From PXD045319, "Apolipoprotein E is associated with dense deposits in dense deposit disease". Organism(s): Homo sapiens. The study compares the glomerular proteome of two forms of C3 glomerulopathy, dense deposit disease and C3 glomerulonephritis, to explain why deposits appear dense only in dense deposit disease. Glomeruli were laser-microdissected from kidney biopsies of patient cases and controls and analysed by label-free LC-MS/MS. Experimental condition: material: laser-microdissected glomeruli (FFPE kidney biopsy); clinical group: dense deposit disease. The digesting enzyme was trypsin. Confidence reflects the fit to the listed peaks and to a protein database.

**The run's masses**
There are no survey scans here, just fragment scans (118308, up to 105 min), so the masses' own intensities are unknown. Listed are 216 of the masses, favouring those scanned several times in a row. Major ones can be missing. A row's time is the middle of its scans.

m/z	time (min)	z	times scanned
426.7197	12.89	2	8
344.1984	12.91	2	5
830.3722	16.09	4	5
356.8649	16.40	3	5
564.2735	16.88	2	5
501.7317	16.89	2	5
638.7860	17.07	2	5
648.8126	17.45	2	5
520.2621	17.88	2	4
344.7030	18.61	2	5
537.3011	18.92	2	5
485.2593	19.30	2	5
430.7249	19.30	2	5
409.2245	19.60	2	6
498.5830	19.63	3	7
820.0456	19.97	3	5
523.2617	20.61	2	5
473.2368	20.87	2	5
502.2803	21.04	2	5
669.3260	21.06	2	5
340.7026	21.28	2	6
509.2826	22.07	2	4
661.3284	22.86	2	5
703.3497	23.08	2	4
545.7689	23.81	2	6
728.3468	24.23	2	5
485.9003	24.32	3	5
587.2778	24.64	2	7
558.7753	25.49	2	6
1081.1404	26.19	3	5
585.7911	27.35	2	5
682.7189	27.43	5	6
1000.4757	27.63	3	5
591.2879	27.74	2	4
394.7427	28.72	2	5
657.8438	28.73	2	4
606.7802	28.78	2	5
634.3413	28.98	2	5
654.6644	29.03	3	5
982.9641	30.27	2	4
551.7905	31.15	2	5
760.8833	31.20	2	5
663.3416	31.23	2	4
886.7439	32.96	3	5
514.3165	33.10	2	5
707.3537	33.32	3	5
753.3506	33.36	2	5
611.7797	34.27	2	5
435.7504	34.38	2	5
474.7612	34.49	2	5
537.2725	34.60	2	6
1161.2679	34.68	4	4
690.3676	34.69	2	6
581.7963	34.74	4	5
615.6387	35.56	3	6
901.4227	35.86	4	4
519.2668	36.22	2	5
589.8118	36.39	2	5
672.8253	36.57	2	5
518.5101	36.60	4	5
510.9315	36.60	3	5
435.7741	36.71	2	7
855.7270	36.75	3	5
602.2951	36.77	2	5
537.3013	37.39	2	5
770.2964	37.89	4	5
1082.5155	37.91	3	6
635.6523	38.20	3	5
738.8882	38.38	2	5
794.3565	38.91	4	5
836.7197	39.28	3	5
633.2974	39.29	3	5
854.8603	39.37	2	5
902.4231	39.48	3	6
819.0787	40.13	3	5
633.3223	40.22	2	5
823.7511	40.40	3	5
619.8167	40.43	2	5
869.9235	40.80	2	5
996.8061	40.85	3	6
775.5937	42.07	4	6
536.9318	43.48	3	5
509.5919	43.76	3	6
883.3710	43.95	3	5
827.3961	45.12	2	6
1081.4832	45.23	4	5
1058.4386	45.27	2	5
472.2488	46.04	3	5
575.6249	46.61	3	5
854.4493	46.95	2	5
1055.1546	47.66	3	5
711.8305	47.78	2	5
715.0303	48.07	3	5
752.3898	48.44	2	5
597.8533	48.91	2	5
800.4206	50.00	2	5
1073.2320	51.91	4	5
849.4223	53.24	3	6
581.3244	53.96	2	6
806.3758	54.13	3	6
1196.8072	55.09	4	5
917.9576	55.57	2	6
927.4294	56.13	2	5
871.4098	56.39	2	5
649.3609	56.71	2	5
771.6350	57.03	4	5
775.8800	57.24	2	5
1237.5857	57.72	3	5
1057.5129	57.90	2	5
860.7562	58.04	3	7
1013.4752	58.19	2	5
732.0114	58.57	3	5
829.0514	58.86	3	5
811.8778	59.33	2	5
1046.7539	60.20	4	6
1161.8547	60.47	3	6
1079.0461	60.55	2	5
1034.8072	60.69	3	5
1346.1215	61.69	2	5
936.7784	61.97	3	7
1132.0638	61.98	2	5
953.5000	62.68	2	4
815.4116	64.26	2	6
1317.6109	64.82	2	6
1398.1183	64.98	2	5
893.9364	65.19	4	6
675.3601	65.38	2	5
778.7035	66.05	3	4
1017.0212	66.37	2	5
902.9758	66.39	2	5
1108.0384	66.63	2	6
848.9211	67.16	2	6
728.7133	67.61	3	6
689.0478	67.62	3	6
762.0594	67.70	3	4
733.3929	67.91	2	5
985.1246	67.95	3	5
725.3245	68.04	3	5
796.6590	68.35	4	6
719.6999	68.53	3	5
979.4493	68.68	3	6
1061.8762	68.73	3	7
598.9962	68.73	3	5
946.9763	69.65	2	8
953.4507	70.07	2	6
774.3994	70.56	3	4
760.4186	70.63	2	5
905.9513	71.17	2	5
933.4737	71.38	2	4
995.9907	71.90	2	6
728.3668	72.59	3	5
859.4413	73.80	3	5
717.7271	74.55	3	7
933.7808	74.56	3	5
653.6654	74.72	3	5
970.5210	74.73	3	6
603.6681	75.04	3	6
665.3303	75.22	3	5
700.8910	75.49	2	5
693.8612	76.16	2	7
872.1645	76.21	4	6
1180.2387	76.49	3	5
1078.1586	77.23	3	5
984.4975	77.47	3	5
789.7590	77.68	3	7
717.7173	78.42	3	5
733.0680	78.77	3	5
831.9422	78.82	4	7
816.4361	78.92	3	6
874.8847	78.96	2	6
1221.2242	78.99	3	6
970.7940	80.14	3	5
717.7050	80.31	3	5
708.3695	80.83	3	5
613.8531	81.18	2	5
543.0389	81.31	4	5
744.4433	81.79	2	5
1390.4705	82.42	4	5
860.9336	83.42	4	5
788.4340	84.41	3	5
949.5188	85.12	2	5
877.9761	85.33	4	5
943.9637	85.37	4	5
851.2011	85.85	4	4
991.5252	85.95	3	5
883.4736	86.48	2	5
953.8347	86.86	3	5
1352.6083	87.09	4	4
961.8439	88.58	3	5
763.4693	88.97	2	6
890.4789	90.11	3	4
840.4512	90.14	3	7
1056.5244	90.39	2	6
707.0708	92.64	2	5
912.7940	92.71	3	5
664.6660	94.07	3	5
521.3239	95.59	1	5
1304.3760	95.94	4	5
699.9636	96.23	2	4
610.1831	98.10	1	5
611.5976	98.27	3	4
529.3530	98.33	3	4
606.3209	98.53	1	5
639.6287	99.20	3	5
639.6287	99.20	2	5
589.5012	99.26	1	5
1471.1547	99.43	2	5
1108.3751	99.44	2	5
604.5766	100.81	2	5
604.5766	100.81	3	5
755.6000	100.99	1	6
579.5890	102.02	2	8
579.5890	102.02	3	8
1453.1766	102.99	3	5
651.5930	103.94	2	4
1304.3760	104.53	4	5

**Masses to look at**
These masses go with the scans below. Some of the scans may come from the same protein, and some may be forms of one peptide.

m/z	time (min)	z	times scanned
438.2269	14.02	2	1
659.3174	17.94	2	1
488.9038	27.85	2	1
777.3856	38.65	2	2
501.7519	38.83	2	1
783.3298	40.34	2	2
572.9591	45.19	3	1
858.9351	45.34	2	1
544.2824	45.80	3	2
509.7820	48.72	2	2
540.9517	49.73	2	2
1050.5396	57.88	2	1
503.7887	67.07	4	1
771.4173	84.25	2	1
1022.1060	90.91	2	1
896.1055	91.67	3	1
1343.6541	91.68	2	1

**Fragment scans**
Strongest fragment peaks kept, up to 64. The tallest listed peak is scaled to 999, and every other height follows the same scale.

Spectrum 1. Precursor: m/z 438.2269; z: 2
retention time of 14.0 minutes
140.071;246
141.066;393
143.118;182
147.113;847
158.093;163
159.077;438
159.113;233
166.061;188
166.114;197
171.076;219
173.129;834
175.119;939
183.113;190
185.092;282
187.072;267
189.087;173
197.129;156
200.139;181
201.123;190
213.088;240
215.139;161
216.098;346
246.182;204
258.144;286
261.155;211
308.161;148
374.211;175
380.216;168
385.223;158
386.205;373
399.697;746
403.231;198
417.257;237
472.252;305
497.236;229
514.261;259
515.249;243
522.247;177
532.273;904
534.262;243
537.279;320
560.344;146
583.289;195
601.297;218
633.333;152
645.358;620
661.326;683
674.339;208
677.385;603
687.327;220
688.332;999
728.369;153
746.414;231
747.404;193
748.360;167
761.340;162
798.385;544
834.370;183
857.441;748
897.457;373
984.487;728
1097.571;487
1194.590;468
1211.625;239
Annotation: {"147.113": "y1", "403.231": "y3", "532.273": "y4", "645.358": "y5", "258.144": "y2-NH3", "386.205": "y3-NH3", "514.261": "y4-H2O", "515.249": "y4-NH3", "213.088": "b2-H2O"}
Peptide: ETLEQQK
Certainty: 99%
Next best: none in contention
Protein: Coatomer subunit alpha (COPA, P53621)

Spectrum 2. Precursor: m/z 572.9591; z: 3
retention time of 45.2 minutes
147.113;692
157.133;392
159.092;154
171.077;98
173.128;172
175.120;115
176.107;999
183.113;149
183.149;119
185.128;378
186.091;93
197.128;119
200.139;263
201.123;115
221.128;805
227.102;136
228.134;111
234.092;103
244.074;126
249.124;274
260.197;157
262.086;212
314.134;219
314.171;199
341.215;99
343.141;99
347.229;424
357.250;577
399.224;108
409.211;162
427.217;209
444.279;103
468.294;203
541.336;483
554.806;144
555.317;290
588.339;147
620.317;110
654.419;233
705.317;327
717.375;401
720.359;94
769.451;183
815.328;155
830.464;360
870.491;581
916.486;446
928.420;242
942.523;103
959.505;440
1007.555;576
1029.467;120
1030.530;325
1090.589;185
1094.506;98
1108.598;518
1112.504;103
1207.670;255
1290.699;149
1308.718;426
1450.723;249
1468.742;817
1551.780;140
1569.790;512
Annotation: {"147.113": "y1", "260.197": "y2", "357.250": "y3", "444.279": "y4", "541.336": "y5", "654.419": "y6", "769.451": "y7", "870.491": "y8", "1007.555": "y9", "1108.598": "y10", "554.806": "y10(2+)", "1207.670": "y11", "1308.718": "y12", "1468.742": "y13", "1569.790": "y14", "249.124": "b2", "1090.589": "y10-H2O", "1290.699": "y12-H2O", "1450.723": "y13-H2O", "1551.780": "y14-H2O", "221.128": "a2", "173.128": "int(TV-CO)", "183.113": "int(TV-H2O)", "201.123": "int(TV)", "234.092": "int(TC(+57.02)-CO)", "244.074": "int(TC(+57.02)-H2O)", "262.086": "int(TC(+57.02))", "427.217": "int(TDLP)"}
Peptide: FTC(+57.02)TVTHTDLPSPLK
Certainty: 99%
Next best: none in contention
Protein: Immunoglobulin heavy constant mu (IGHM, P01871) (or a close relative)
Probably co-isolated: LAELEEALQK (2+), giving b2 185.128, b3 314.171, y5 588.339, y6 717.375, y7 830.464, y8 959.505

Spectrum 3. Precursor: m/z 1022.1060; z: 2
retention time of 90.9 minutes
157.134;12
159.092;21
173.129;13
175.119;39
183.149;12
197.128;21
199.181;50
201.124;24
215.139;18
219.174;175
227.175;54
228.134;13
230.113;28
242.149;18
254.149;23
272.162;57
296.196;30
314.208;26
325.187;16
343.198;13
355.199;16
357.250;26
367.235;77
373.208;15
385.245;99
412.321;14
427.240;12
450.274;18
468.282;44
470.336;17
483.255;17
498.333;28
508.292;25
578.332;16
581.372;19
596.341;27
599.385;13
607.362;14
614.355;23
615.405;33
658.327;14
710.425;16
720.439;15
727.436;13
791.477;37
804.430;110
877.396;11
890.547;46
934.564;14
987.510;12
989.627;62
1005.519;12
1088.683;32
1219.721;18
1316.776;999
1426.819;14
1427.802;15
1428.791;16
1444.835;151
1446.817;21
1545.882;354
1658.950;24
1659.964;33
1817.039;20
Annotation: {"175.119": "y1", "508.292": "y4", "607.362": "y5", "720.439": "y6", "791.477": "y7", "890.547": "y8", "1088.683": "y10", "1219.721": "y11", "1316.776": "y12", "1444.835": "y13", "1545.882": "y14", "1658.950": "y15", "1817.039": "y17", "227.175": "b2", "314.208": "b3", "385.245": "b4", "498.333": "b5", "727.436": "b7", "1427.802": "y13-NH3", "296.196": "b3-H2O", "367.235": "b4-H2O", "581.372": "b6-H2O", "199.181": "a2", "357.250": "a4", "470.336": "a5", "173.129": "int(LS-CO)", "197.128": "int(IT-H2O)", "201.124": "int(LS)", "215.139": "int(IT)", "230.113": "int(TQ)", "254.149": "int(LSA-H2O)", "272.162": "int(LSA)", "325.187": "int(ITQ-H2O)", "343.198": "int(ITQ)", "373.208": "int(SAIT)", "427.240": "int(PMVV)", "1659.964": "y15 M+1"}
Peptide: ILSAITQPMVVVAIVGLYR
Certainty: 99%
Next best: none in contention
Protein: Guanylate-binding protein 1 (GBP1, P32455)

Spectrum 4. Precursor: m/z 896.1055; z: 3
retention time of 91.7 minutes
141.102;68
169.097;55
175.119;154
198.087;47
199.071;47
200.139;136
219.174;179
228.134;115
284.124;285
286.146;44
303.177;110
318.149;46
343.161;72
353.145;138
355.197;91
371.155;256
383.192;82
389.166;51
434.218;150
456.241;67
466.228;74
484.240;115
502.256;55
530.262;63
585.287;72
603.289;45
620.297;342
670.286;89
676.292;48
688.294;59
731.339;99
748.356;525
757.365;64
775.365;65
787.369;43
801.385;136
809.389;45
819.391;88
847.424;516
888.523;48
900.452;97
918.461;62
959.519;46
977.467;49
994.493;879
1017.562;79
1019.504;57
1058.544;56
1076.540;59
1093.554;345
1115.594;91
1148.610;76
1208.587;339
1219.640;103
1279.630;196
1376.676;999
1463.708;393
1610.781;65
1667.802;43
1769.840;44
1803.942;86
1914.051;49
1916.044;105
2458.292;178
Annotation: {"175.119": "y1", "303.177": "y2", "434.218": "y3", "620.297": "y4", "748.356": "y5", "847.424": "y6", "994.493": "y7", "1093.554": "y8", "1208.587": "y9", "1279.630": "y10", "1376.676": "y11", "1463.708": "y12", "1610.781": "y13", "1667.802": "y14", "389.166": "b4", "819.391": "b8", "918.461": "b9", "1019.504": "b10", "977.467": "y7-NH3", "199.071": "b2-H2O", "371.155": "b4-H2O", "484.240": "b5-H2O", "585.287": "b6-H2O", "688.294": "b7-H2O", "801.385": "b8-H2O", "900.452": "b9-H2O", "141.102": "int(PA-CO)", "169.097": "int(PA)", "200.139": "int(VQ-CO)", "228.134": "int(VQ)", "284.124": "int(PAD)", "318.149": "int(ITC)", "383.192": "int(PADV)", "530.262": "int(PADVF)"}
Peptide: ESATITCLVTGFSPADVFVQWMQR
Certainty: 99%
Next best: none in contention
Protein: Immunoglobulin heavy constant mu (IGHM, P01871) (or a close relative)

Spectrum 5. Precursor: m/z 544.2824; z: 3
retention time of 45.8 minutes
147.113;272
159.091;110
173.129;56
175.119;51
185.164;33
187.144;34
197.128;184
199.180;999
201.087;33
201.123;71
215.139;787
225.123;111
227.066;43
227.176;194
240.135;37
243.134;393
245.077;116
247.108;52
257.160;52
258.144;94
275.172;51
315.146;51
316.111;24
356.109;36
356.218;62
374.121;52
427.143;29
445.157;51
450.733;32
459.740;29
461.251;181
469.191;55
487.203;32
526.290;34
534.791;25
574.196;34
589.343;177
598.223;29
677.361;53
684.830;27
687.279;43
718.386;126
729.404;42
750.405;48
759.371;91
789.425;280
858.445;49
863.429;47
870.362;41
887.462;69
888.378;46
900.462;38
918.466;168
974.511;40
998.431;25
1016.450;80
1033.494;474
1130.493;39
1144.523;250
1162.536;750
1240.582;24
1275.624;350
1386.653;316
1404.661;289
Annotation: {"147.113": "y1", "275.172": "y2", "461.251": "y3", "589.343": "y4", "718.386": "y5", "789.425": "y6", "918.466": "y7", "459.740": "y7(2+)", "1033.494": "y8", "1162.536": "y9", "1275.624": "y10", "1404.661": "y11", "759.371": "y12(2+)", "227.176": "b2", "356.218": "b3", "257.160": "y2-H2O", "258.144": "y2-NH3", "900.462": "y7-H2O", "450.733": "y7-H2O(2+)", "1144.523": "y9-H2O", "1386.653": "y11-H2O", "199.180": "a2", "201.087": "int(EA)", "215.139": "int(IE-CO)", "225.123": "int(IE-H2O)", "227.066": "int(ED-H2O)", "243.134": "int(IE)", "245.077": "int(ED)", "315.146": "int(WQ)", "316.111": "int(DEA)", "356.109": "int(EDE-H2O)", "374.121": "int(EDE)", "445.157": "int(EDEA)", "487.203": "int(EIED)", "159.091": "Imm-W"}
Peptide: IIEIEDEAEKWQK
Certainty: 99%
Next best: none in contention
Protein: Tripartite motif-containing protein 29 (TRIM29, Q14134)

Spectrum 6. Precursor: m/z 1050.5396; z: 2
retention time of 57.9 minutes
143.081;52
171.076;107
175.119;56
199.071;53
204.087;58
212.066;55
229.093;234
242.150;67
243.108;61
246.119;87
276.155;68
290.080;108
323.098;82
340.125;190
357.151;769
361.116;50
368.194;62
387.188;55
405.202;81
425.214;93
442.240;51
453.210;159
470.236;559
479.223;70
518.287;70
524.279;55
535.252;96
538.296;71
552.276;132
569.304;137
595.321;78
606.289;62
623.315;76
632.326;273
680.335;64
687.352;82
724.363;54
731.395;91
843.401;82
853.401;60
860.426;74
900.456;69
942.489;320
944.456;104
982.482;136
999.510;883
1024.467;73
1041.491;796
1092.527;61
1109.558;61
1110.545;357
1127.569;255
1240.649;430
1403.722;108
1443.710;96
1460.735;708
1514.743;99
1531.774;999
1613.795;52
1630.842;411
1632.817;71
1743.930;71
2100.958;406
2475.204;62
Annotation: {"276.155": "y2", "405.202": "y3", "518.287": "y4", "632.326": "y5", "731.395": "y6", "942.489": "y8", "999.510": "y9", "1127.569": "y10", "1240.649": "y11", "1403.722": "y12", "1460.735": "y13", "1531.774": "y14", "1630.842": "y15", "1743.930": "y16", "229.093": "b2", "357.151": "b3", "470.236": "b4", "569.304": "b5", "860.426": "b8", "387.188": "y3-H2O", "982.482": "y9-NH3", "1109.558": "y10-H2O", "1110.545": "y10-NH3", "1443.710": "y13-NH3", "1514.743": "y14-NH3", "212.066": "b2-NH3", "340.125": "b3-NH3", "453.210": "b4-NH3", "552.276": "b5-NH3", "623.315": "b6-NH3", "680.335": "b7-NH3", "843.401": "b8-NH3", "442.240": "a4", "242.150": "int(QL)", "243.108": "int(NQ)", "368.194": "int(GPNV)", "425.214": "int(PNVN)", "538.296": "int(PNVNL)"}
Peptide: NNQLVAGYLQGPNVNLEEK
Certainty: 99%
Next best: none in contention
Protein: Interleukin-1 receptor antagonist protein (IL1RN, P18510)

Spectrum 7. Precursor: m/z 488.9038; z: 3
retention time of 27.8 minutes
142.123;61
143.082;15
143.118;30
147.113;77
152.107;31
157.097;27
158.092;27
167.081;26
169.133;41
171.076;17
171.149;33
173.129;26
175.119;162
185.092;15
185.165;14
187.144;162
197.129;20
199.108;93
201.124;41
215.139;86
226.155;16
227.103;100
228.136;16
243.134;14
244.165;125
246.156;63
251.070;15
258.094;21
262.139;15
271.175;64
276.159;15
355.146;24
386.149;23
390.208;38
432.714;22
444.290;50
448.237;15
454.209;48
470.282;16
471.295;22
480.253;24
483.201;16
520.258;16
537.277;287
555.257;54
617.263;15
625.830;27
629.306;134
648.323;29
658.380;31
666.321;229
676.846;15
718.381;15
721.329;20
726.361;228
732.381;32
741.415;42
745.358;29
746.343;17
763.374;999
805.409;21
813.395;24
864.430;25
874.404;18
Annotation: {"147.113": "y1", "244.165": "y2", "629.306": "y5", "726.361": "y6", "813.395": "y7", "258.094": "b2", "355.146": "b3", "454.209": "b4", "555.257": "b5", "226.155": "y2-H2O", "721.329": "b7-H2O"}
Peptide: C(+57.02)PPVTPSPPC(+57.02)QPK
Certainty: 99%
Next best: none in contention
Protein: Small proline-rich protein 2E (SPRR2E, P22531) (or a close relative)
Probably co-isolated: LTPEFSQR (2+), giving y1 175.119, b2 215.139, y3 390.208, y4 537.277, y5 666.321, y6 763.374

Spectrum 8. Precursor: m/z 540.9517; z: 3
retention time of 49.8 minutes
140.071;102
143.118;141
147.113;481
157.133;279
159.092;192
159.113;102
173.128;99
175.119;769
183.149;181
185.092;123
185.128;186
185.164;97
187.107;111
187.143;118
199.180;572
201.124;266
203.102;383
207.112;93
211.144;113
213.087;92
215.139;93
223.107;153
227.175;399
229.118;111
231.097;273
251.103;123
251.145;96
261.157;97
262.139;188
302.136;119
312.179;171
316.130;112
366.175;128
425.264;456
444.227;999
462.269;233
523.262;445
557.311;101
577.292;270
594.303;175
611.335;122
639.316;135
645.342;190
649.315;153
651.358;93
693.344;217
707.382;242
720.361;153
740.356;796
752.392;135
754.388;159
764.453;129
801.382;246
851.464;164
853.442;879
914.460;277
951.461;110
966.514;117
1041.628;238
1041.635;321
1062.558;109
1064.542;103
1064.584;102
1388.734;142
Annotation: {"147.113": "y1", "444.227": "y4", "557.311": "y5", "801.382": "y7", "914.460": "y8", "754.388": "y14(2+)", "185.128": "b2", "594.303": "b6", "707.382": "b7", "1064.542": "b10", "157.133": "a2"}
Peptide: IATGHNIIDELPPCK
Certainty: 99%
Next best: none in contention
Protein: Synaptophysin-like protein 1 (SYPL1, Q16563)

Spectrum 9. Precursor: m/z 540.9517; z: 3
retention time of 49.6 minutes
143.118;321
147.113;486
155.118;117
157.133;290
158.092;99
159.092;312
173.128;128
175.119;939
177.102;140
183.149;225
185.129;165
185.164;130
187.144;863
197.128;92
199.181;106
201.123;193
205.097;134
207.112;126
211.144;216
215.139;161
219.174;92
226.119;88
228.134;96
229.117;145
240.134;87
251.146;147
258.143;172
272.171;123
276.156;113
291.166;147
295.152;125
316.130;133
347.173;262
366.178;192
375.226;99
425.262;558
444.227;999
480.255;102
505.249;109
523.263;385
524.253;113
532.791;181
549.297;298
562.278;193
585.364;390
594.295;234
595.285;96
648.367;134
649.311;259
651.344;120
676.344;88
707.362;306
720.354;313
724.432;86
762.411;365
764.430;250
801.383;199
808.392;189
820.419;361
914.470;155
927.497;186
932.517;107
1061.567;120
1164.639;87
The same precursor as scan 8 and at about the same time. The peaks in common include that scan's b2, b6, y1, y4, y7 and y8.
Annotation: {"147.113": "y1", "347.173": "y3", "444.227": "y4", "801.383": "y7", "914.470": "y8", "185.129": "b2", "480.255": "b5", "594.295": "b6", "524.253": "b10-NH3(2+)", "157.133": "a2"}
Peptide: IATGHNIIDELPPCK
Certainty: 99%
Next best: none in contention
Protein: Synaptophysin-like protein 1 (SYPL1, Q16563)

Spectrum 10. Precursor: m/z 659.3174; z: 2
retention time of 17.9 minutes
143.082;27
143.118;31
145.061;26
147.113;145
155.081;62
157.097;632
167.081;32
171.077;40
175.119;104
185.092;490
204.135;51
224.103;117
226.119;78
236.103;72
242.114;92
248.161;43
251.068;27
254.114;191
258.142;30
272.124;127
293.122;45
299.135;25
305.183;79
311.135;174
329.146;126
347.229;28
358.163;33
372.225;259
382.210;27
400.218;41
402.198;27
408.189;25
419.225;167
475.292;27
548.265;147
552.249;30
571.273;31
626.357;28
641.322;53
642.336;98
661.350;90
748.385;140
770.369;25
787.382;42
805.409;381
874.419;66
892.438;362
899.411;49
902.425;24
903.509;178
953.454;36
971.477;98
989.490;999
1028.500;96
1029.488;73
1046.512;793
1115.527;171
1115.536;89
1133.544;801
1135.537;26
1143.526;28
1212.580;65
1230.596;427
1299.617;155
Annotation: {"147.113": "y1", "248.161": "y2", "305.183": "y3", "419.225": "y4", "548.265": "y5", "661.350": "y6", "748.385": "y7", "805.409": "y8", "892.438": "y9", "989.490": "y10", "1046.512": "y11", "1133.544": "y12", "1230.596": "y13", "185.092": "b2", "272.124": "b3", "329.146": "b4", "770.369": "b9", "899.411": "b10", "402.198": "y4-NH3", "874.419": "y9-H2O", "971.477": "y10-H2O", "1028.500": "y11-H2O", "1029.488": "y11-NH3", "1115.536": "y12-H2O", "1212.580": "y13-H2O", "167.081": "b2-H2O", "254.114": "b3-H2O", "311.135": "b4-H2O", "408.189": "b5-H2O", "157.097": "a2", "145.061": "int(SG)", "155.081": "int(GP)", "224.103": "int(PSG-H2O)", "242.114": "int(PSG)", "258.142": "int(GSL)", "299.135": "int(GPSG)", "571.273": "int(PSGSLE)"}
Peptide: SPSGPSGSLENGTK
Certainty: 99%
Next best: none in contention
Protein: Tripartite motif-containing protein 29 (TRIM29, Q14134)

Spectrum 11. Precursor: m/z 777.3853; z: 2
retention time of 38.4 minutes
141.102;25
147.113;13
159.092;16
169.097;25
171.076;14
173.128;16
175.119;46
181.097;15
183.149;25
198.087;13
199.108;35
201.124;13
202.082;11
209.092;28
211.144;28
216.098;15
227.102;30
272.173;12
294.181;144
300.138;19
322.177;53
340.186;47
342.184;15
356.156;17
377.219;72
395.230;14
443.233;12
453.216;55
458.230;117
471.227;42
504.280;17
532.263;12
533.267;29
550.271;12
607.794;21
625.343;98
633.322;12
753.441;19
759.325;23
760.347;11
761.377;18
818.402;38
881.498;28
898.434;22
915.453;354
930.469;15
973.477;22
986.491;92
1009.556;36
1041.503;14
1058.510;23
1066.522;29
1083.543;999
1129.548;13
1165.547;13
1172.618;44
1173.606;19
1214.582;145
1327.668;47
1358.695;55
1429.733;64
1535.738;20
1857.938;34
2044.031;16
Annotation: {"175.119": "y1", "504.280": "y4", "633.322": "y5", "761.377": "y6", "818.402": "y7", "915.453": "y8", "458.230": "y8(2+)", "986.491": "y9", "1083.543": "y10", "1214.582": "y11", "607.794": "y11(2+)", "1327.668": "y12", "227.102": "b2", "340.186": "b3", "471.227": "b4", "898.434": "y8-NH3", "1066.522": "y10-NH3", "533.267": "y10-H2O(2+)", "209.092": "b2-H2O", "322.177": "b3-H2O", "453.216": "b4-H2O", "550.271": "b5-H2O", "199.108": "a2", "443.233": "a4", "141.102": "int(PA-CO)", "169.097": "int(PA)", "173.128": "int(TV-CO)", "183.149": "int(PI-CO)", "201.124": "int(TV)", "211.144": "int(PI)", "300.138": "int(MPA)", "342.184": "int(PIM)"}
Peptide: EPIMPAPGQEETVR
Certainty: 99%
Next best: none in contention
Protein: Lipoma-preferred partner (LPP, Q93052)

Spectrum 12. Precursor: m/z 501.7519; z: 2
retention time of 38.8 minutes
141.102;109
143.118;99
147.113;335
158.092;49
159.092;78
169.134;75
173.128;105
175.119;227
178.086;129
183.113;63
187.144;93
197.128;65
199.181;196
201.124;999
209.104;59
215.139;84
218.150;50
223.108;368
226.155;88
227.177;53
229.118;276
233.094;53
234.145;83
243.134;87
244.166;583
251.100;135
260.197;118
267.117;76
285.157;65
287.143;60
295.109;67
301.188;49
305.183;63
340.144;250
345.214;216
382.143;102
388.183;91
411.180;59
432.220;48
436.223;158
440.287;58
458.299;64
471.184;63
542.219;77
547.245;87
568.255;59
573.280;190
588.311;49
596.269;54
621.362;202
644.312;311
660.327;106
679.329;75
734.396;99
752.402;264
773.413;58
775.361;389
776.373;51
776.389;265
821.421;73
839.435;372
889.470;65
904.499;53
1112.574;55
Annotation: {"147.113": "y1", "244.166": "y2", "345.214": "y3", "458.299": "y4", "621.362": "y5", "752.402": "y6", "839.435": "y7", "251.100": "b2", "382.143": "b3", "226.155": "y2-H2O", "440.287": "y4-H2O", "734.396": "y6-H2O", "821.421": "y7-H2O", "233.094": "b2-H2O", "223.108": "a2"}
Peptide: YSMYLTPK
Certainty: 99%
Next best: none in contention
Protein: Tripartite motif-containing protein 29 (TRIM29, Q14134)

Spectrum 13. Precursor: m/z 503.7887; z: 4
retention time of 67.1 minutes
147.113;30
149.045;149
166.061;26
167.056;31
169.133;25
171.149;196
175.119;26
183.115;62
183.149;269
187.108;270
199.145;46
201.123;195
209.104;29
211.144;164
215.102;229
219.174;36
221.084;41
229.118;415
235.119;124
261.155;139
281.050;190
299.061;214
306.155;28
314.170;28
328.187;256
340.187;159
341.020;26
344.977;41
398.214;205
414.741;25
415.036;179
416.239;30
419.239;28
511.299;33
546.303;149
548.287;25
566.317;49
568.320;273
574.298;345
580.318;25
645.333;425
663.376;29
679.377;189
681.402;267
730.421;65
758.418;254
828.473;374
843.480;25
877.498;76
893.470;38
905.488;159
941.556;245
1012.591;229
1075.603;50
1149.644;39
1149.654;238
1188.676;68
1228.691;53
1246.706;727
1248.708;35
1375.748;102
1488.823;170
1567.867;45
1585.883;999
Annotation: {"147.113": "y1", "261.155": "y3", "398.214": "y4", "511.299": "y5", "568.320": "y6", "681.402": "y7", "828.473": "y8", "414.741": "y8(2+)", "941.556": "y9", "1012.591": "y10", "1149.654": "y11", "1246.706": "y12", "416.239": "y12(3+)", "1375.748": "y13", "1488.823": "y14", "1585.883": "y15", "229.118": "b2", "328.187": "b3", "187.108": "y2-NH3", "679.377": "y13-H2O(2+)", "1567.867": "y15-H2O", "201.123": "a2", "171.149": "int(VV-CO)", "183.149": "int(PI-CO)", "199.145": "int(VV)", "209.104": "int(HA)", "211.144": "int(PI)", "215.102": "int(DV)", "235.119": "int(PH)", "306.155": "int(PHA)", "314.170": "int(DVV)", "340.187": "int(PIE)", "419.239": "int(PHAL)", "574.298": "int(PIEPH)", "645.333": "int(PIEPHA)"}
Peptide: IDVVPIEPHALFLGIHGGK
Certainty: 99%
Next best: none in contention
Protein: Interleukin-1 receptor antagonist protein (IL1RN, P18510)

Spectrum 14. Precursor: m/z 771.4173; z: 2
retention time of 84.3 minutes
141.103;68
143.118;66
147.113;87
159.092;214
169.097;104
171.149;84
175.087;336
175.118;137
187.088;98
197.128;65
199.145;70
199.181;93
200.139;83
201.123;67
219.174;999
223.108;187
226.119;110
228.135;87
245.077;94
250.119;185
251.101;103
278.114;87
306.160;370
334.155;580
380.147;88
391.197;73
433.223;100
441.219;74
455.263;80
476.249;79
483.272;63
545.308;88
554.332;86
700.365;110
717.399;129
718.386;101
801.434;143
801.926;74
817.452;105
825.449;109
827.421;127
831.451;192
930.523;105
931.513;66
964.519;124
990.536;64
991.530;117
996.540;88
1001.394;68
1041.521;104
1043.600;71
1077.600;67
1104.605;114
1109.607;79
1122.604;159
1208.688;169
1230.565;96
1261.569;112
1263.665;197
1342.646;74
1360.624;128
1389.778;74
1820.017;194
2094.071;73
Annotation: {"717.399": "y6", "996.540": "y9", "1109.607": "y10", "1208.688": "y11", "334.155": "b2", "433.223": "b3", "825.449": "b7", "1263.665": "b11", "700.365": "y6-NH3", "306.160": "a2", "455.263": "int(NLNL)", "159.092": "Imm-W"}
Peptide: FWVLAAHPNLNLF
Certainty: 80%
Next best: none in contention
Protein: Coatomer subunit alpha (COPA, P53621), if the peptide is right

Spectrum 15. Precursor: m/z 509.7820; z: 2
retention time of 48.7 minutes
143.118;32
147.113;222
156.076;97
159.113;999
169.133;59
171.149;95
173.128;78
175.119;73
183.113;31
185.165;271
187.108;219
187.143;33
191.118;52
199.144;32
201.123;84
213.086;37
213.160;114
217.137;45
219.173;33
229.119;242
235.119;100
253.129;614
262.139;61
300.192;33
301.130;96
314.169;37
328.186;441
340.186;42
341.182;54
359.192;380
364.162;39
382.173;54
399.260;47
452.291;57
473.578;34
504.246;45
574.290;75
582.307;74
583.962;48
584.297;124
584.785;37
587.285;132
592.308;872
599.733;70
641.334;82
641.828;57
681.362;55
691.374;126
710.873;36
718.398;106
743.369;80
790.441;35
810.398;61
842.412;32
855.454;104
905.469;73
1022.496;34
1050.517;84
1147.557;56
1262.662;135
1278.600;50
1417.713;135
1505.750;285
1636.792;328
Against scan 13, this peptide measures about 993.58 Da lighter. The peaks in common include that scan's b2 and b3. Moved by the same mass: that scan's y11 to 156.076 (y1 here), y12 to 253.129 (y2 here), y13 to 382.173 (y3 here), y15 to 592.308 (y5 here).
Annotation: {"156.076": "y1", "253.129": "y2", "382.173": "y3", "592.308": "y5", "691.374": "y6", "790.441": "y7", "905.469": "y8", "229.119": "b2", "328.186": "b3", "235.119": "y2-H2O", "364.162": "y3-H2O", "574.290": "y5-H2O", "201.123": "a2", "300.192": "a3", "314.169": "int(DVV)", "340.186": "int(PIE)"}
Peptide: IDVVPIEPH
Certainty: 99%
Next best: none in contention
Protein: Interleukin-1 receptor antagonist protein (IL1RN, P18510)

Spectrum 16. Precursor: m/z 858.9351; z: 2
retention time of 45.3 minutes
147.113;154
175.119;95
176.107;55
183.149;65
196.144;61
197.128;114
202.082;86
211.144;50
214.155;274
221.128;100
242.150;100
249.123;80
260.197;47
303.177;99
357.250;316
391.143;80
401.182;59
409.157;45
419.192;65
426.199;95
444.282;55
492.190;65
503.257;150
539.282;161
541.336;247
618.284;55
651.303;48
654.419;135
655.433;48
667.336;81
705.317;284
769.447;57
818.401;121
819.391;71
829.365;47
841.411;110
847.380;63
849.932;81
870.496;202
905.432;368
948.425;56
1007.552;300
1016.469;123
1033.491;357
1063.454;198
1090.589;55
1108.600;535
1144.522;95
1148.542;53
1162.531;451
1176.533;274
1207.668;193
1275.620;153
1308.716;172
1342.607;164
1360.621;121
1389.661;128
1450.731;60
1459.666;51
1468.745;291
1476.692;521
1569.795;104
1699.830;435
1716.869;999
Same neutral mass as scan 2, in a different charge state and at about the same time. The peaks in common include scan 2's y7, y8, y9, y10, y11, y12, y13 and y14.
Annotation: {"147.113": "y1", "260.197": "y2", "357.250": "y3", "444.282": "y4", "541.336": "y5", "654.419": "y6", "769.447": "y7", "870.496": "y8", "1007.552": "y9", "1108.600": "y10", "1207.668": "y11", "1308.716": "y12", "1468.745": "y13", "1569.795": "y14", "249.123": "b2", "409.157": "b3", "847.380": "b7", "948.425": "b8", "1063.454": "b9", "1176.533": "b10", "1360.621": "b12", "1090.589": "y10-H2O", "1450.731": "y13-H2O", "391.143": "b3-H2O", "492.190": "b4-H2O", "829.365": "b7-H2O", "1342.607": "b12-H2O", "221.128": "a2", "1148.542": "a10", "849.932": "prec-H2O(2+)", "1716.869": "prec", "183.149": "int(LP-CO)", "211.144": "int(LP)"}
Peptide: FTC(+57.02)TVTHTDLPSPLK
Certainty: 99%
Next best: none in contention
Protein: Immunoglobulin heavy constant mu (IGHM, P01871) (or a close relative)

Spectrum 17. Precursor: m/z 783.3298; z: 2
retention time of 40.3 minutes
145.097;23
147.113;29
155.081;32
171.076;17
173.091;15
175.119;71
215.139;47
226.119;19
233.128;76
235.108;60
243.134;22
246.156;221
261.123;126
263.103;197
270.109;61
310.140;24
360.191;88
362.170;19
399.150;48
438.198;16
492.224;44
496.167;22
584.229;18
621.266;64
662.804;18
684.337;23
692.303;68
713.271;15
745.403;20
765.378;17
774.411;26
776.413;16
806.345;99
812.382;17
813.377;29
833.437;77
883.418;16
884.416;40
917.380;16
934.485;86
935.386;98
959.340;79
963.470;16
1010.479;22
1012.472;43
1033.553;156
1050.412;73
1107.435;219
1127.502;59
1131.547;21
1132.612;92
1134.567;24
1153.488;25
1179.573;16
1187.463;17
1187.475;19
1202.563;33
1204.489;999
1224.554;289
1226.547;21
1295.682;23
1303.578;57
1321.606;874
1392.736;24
Annotation: {"175.119": "y1", "246.156": "y2", "492.224": "y4", "621.266": "y5", "692.303": "y6", "806.345": "y7", "935.386": "y8", "1050.412": "y9", "1107.435": "y10", "1204.489": "y11", "263.103": "b2", "362.170": "b3", "917.380": "y8-H2O", "1187.463": "b11-H2O", "235.108": "a2", "155.081": "int(PG)", "270.109": "int(PGD)", "399.150": "int(PGDE)", "584.229": "int(PGDENA)"}
Peptide: FDVPGDENAEMDAR
Certainty: 99%
Next best: none in contention
Protein: Ras GTPase-activating-like protein IQGAP1 (IQGAP1, P46940)
Probably co-isolated: TAPYVVTGSVDQTVK (2+), giving y1 147.113, b2 173.091, y7 776.413, y8 833.437, y9 934.485, y10 1033.553, y11 1132.612, y12 1295.682, y13 1392.736

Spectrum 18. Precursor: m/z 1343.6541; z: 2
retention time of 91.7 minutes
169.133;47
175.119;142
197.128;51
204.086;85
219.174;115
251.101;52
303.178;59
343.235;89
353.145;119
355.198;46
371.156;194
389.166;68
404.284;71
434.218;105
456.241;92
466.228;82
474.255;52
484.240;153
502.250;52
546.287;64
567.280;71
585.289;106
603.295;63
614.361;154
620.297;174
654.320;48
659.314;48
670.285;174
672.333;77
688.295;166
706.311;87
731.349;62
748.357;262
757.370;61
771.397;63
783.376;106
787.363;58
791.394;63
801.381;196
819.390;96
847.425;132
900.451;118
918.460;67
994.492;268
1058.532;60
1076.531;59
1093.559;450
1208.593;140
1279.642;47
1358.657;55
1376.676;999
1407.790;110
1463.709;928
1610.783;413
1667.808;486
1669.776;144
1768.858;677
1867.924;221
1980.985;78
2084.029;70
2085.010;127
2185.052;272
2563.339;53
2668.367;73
The same neutral mass as scan 4, at another charge and at about the same time. The peaks in common include scan 4's y6, y7, y8, y9, y11, y12, y13 and y14.
Annotation: {"175.119": "y1", "303.178": "y2", "434.218": "y3", "620.297": "y4", "748.357": "y5", "847.425": "y6", "994.492": "y7", "1093.559": "y8", "1208.593": "y9", "1376.676": "y11", "1463.709": "y12", "1610.783": "y13", "1667.808": "y14", "1768.858": "y15", "1867.924": "y16", "1980.985": "y17", "2084.029": "y18", "2185.052": "y19", "389.166": "b4", "502.250": "b5", "603.295": "b6", "706.311": "b7", "819.390": "b8", "918.460": "b9", "1076.531": "b11", "1358.657": "y11-H2O", "371.156": "b4-H2O", "484.240": "b5-H2O", "585.289": "b6-H2O", "688.295": "b7-H2O", "801.381": "b8-H2O", "900.451": "b9-H2O", "474.255": "a5", "791.394": "a8"}
Peptide: ESATITCLVTGFSPADVFVQWMQR
Certainty: 99%
Next best: none in contention
Protein: Immunoglobulin heavy constant mu (IGHM, P01871) (or a close relative)

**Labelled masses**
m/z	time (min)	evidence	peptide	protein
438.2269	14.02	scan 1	ETLEQQK	COPA
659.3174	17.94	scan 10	SPSGPSGSLENGTK	TRIM29
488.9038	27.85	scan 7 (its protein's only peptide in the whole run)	C(+57.02)PPVTPSPPC(+57.02)QPK	SPRR2E (or a close relative) (rests on one peptide)
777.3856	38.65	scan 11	EPIMPAPGQEETVR	LPP
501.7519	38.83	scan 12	YSMYLTPK	TRIM29
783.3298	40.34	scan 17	FDVPGDENAEMDAR	IQGAP1
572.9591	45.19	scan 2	FTC(+57.02)TVTHTDLPSPLK	IGHM (or a close relative)
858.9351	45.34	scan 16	FTC(+57.02)TVTHTDLPSPLK	IGHM (or a close relative)
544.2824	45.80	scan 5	IIEIEDEAEKWQK	TRIM29
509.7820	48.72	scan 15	IDVVPIEPH	IL1RN
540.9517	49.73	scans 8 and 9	IATGHNIIDELPPCK	SYPL1
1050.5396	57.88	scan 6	NNQLVAGYLQGPNVNLEEK	IL1RN
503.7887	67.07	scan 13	IDVVPIEPHALFLGIHGGK	IL1RN
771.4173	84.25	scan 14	FWVLAAHPNLNLF (uncertain)	COPA, if the peptide is right
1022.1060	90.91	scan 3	ILSAITQPMVVVAIVGLYR	GBP1
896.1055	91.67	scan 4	ESATITCLVTGFSPADVFVQWMQR	IGHM (or a close relative)
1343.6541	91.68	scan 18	ESATITCLVTGFSPADVFVQWMQR	IGHM (or a close relative)

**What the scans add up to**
- Scans 2, 4, 16 and 18: 2 peptides of Immunoglobulin heavy constant mu (IGHM, P01871). These scans cover residues 301-315 and 345-368 of its 474 residues. Each could also come from a close relative.
- Scans 5, 10 and 12: 3 peptides of Tripartite motif-containing protein 29 (TRIM29, Q14134). These scans cover residues 21-34, 282-294 and 471-478 of its 588 residues.
- Scans 6, 13 and 15: 3 peptides of Interleukin-1 receptor antagonist protein (IL1RN, P18510). These scans cover residues 52-89 of its 177 residues.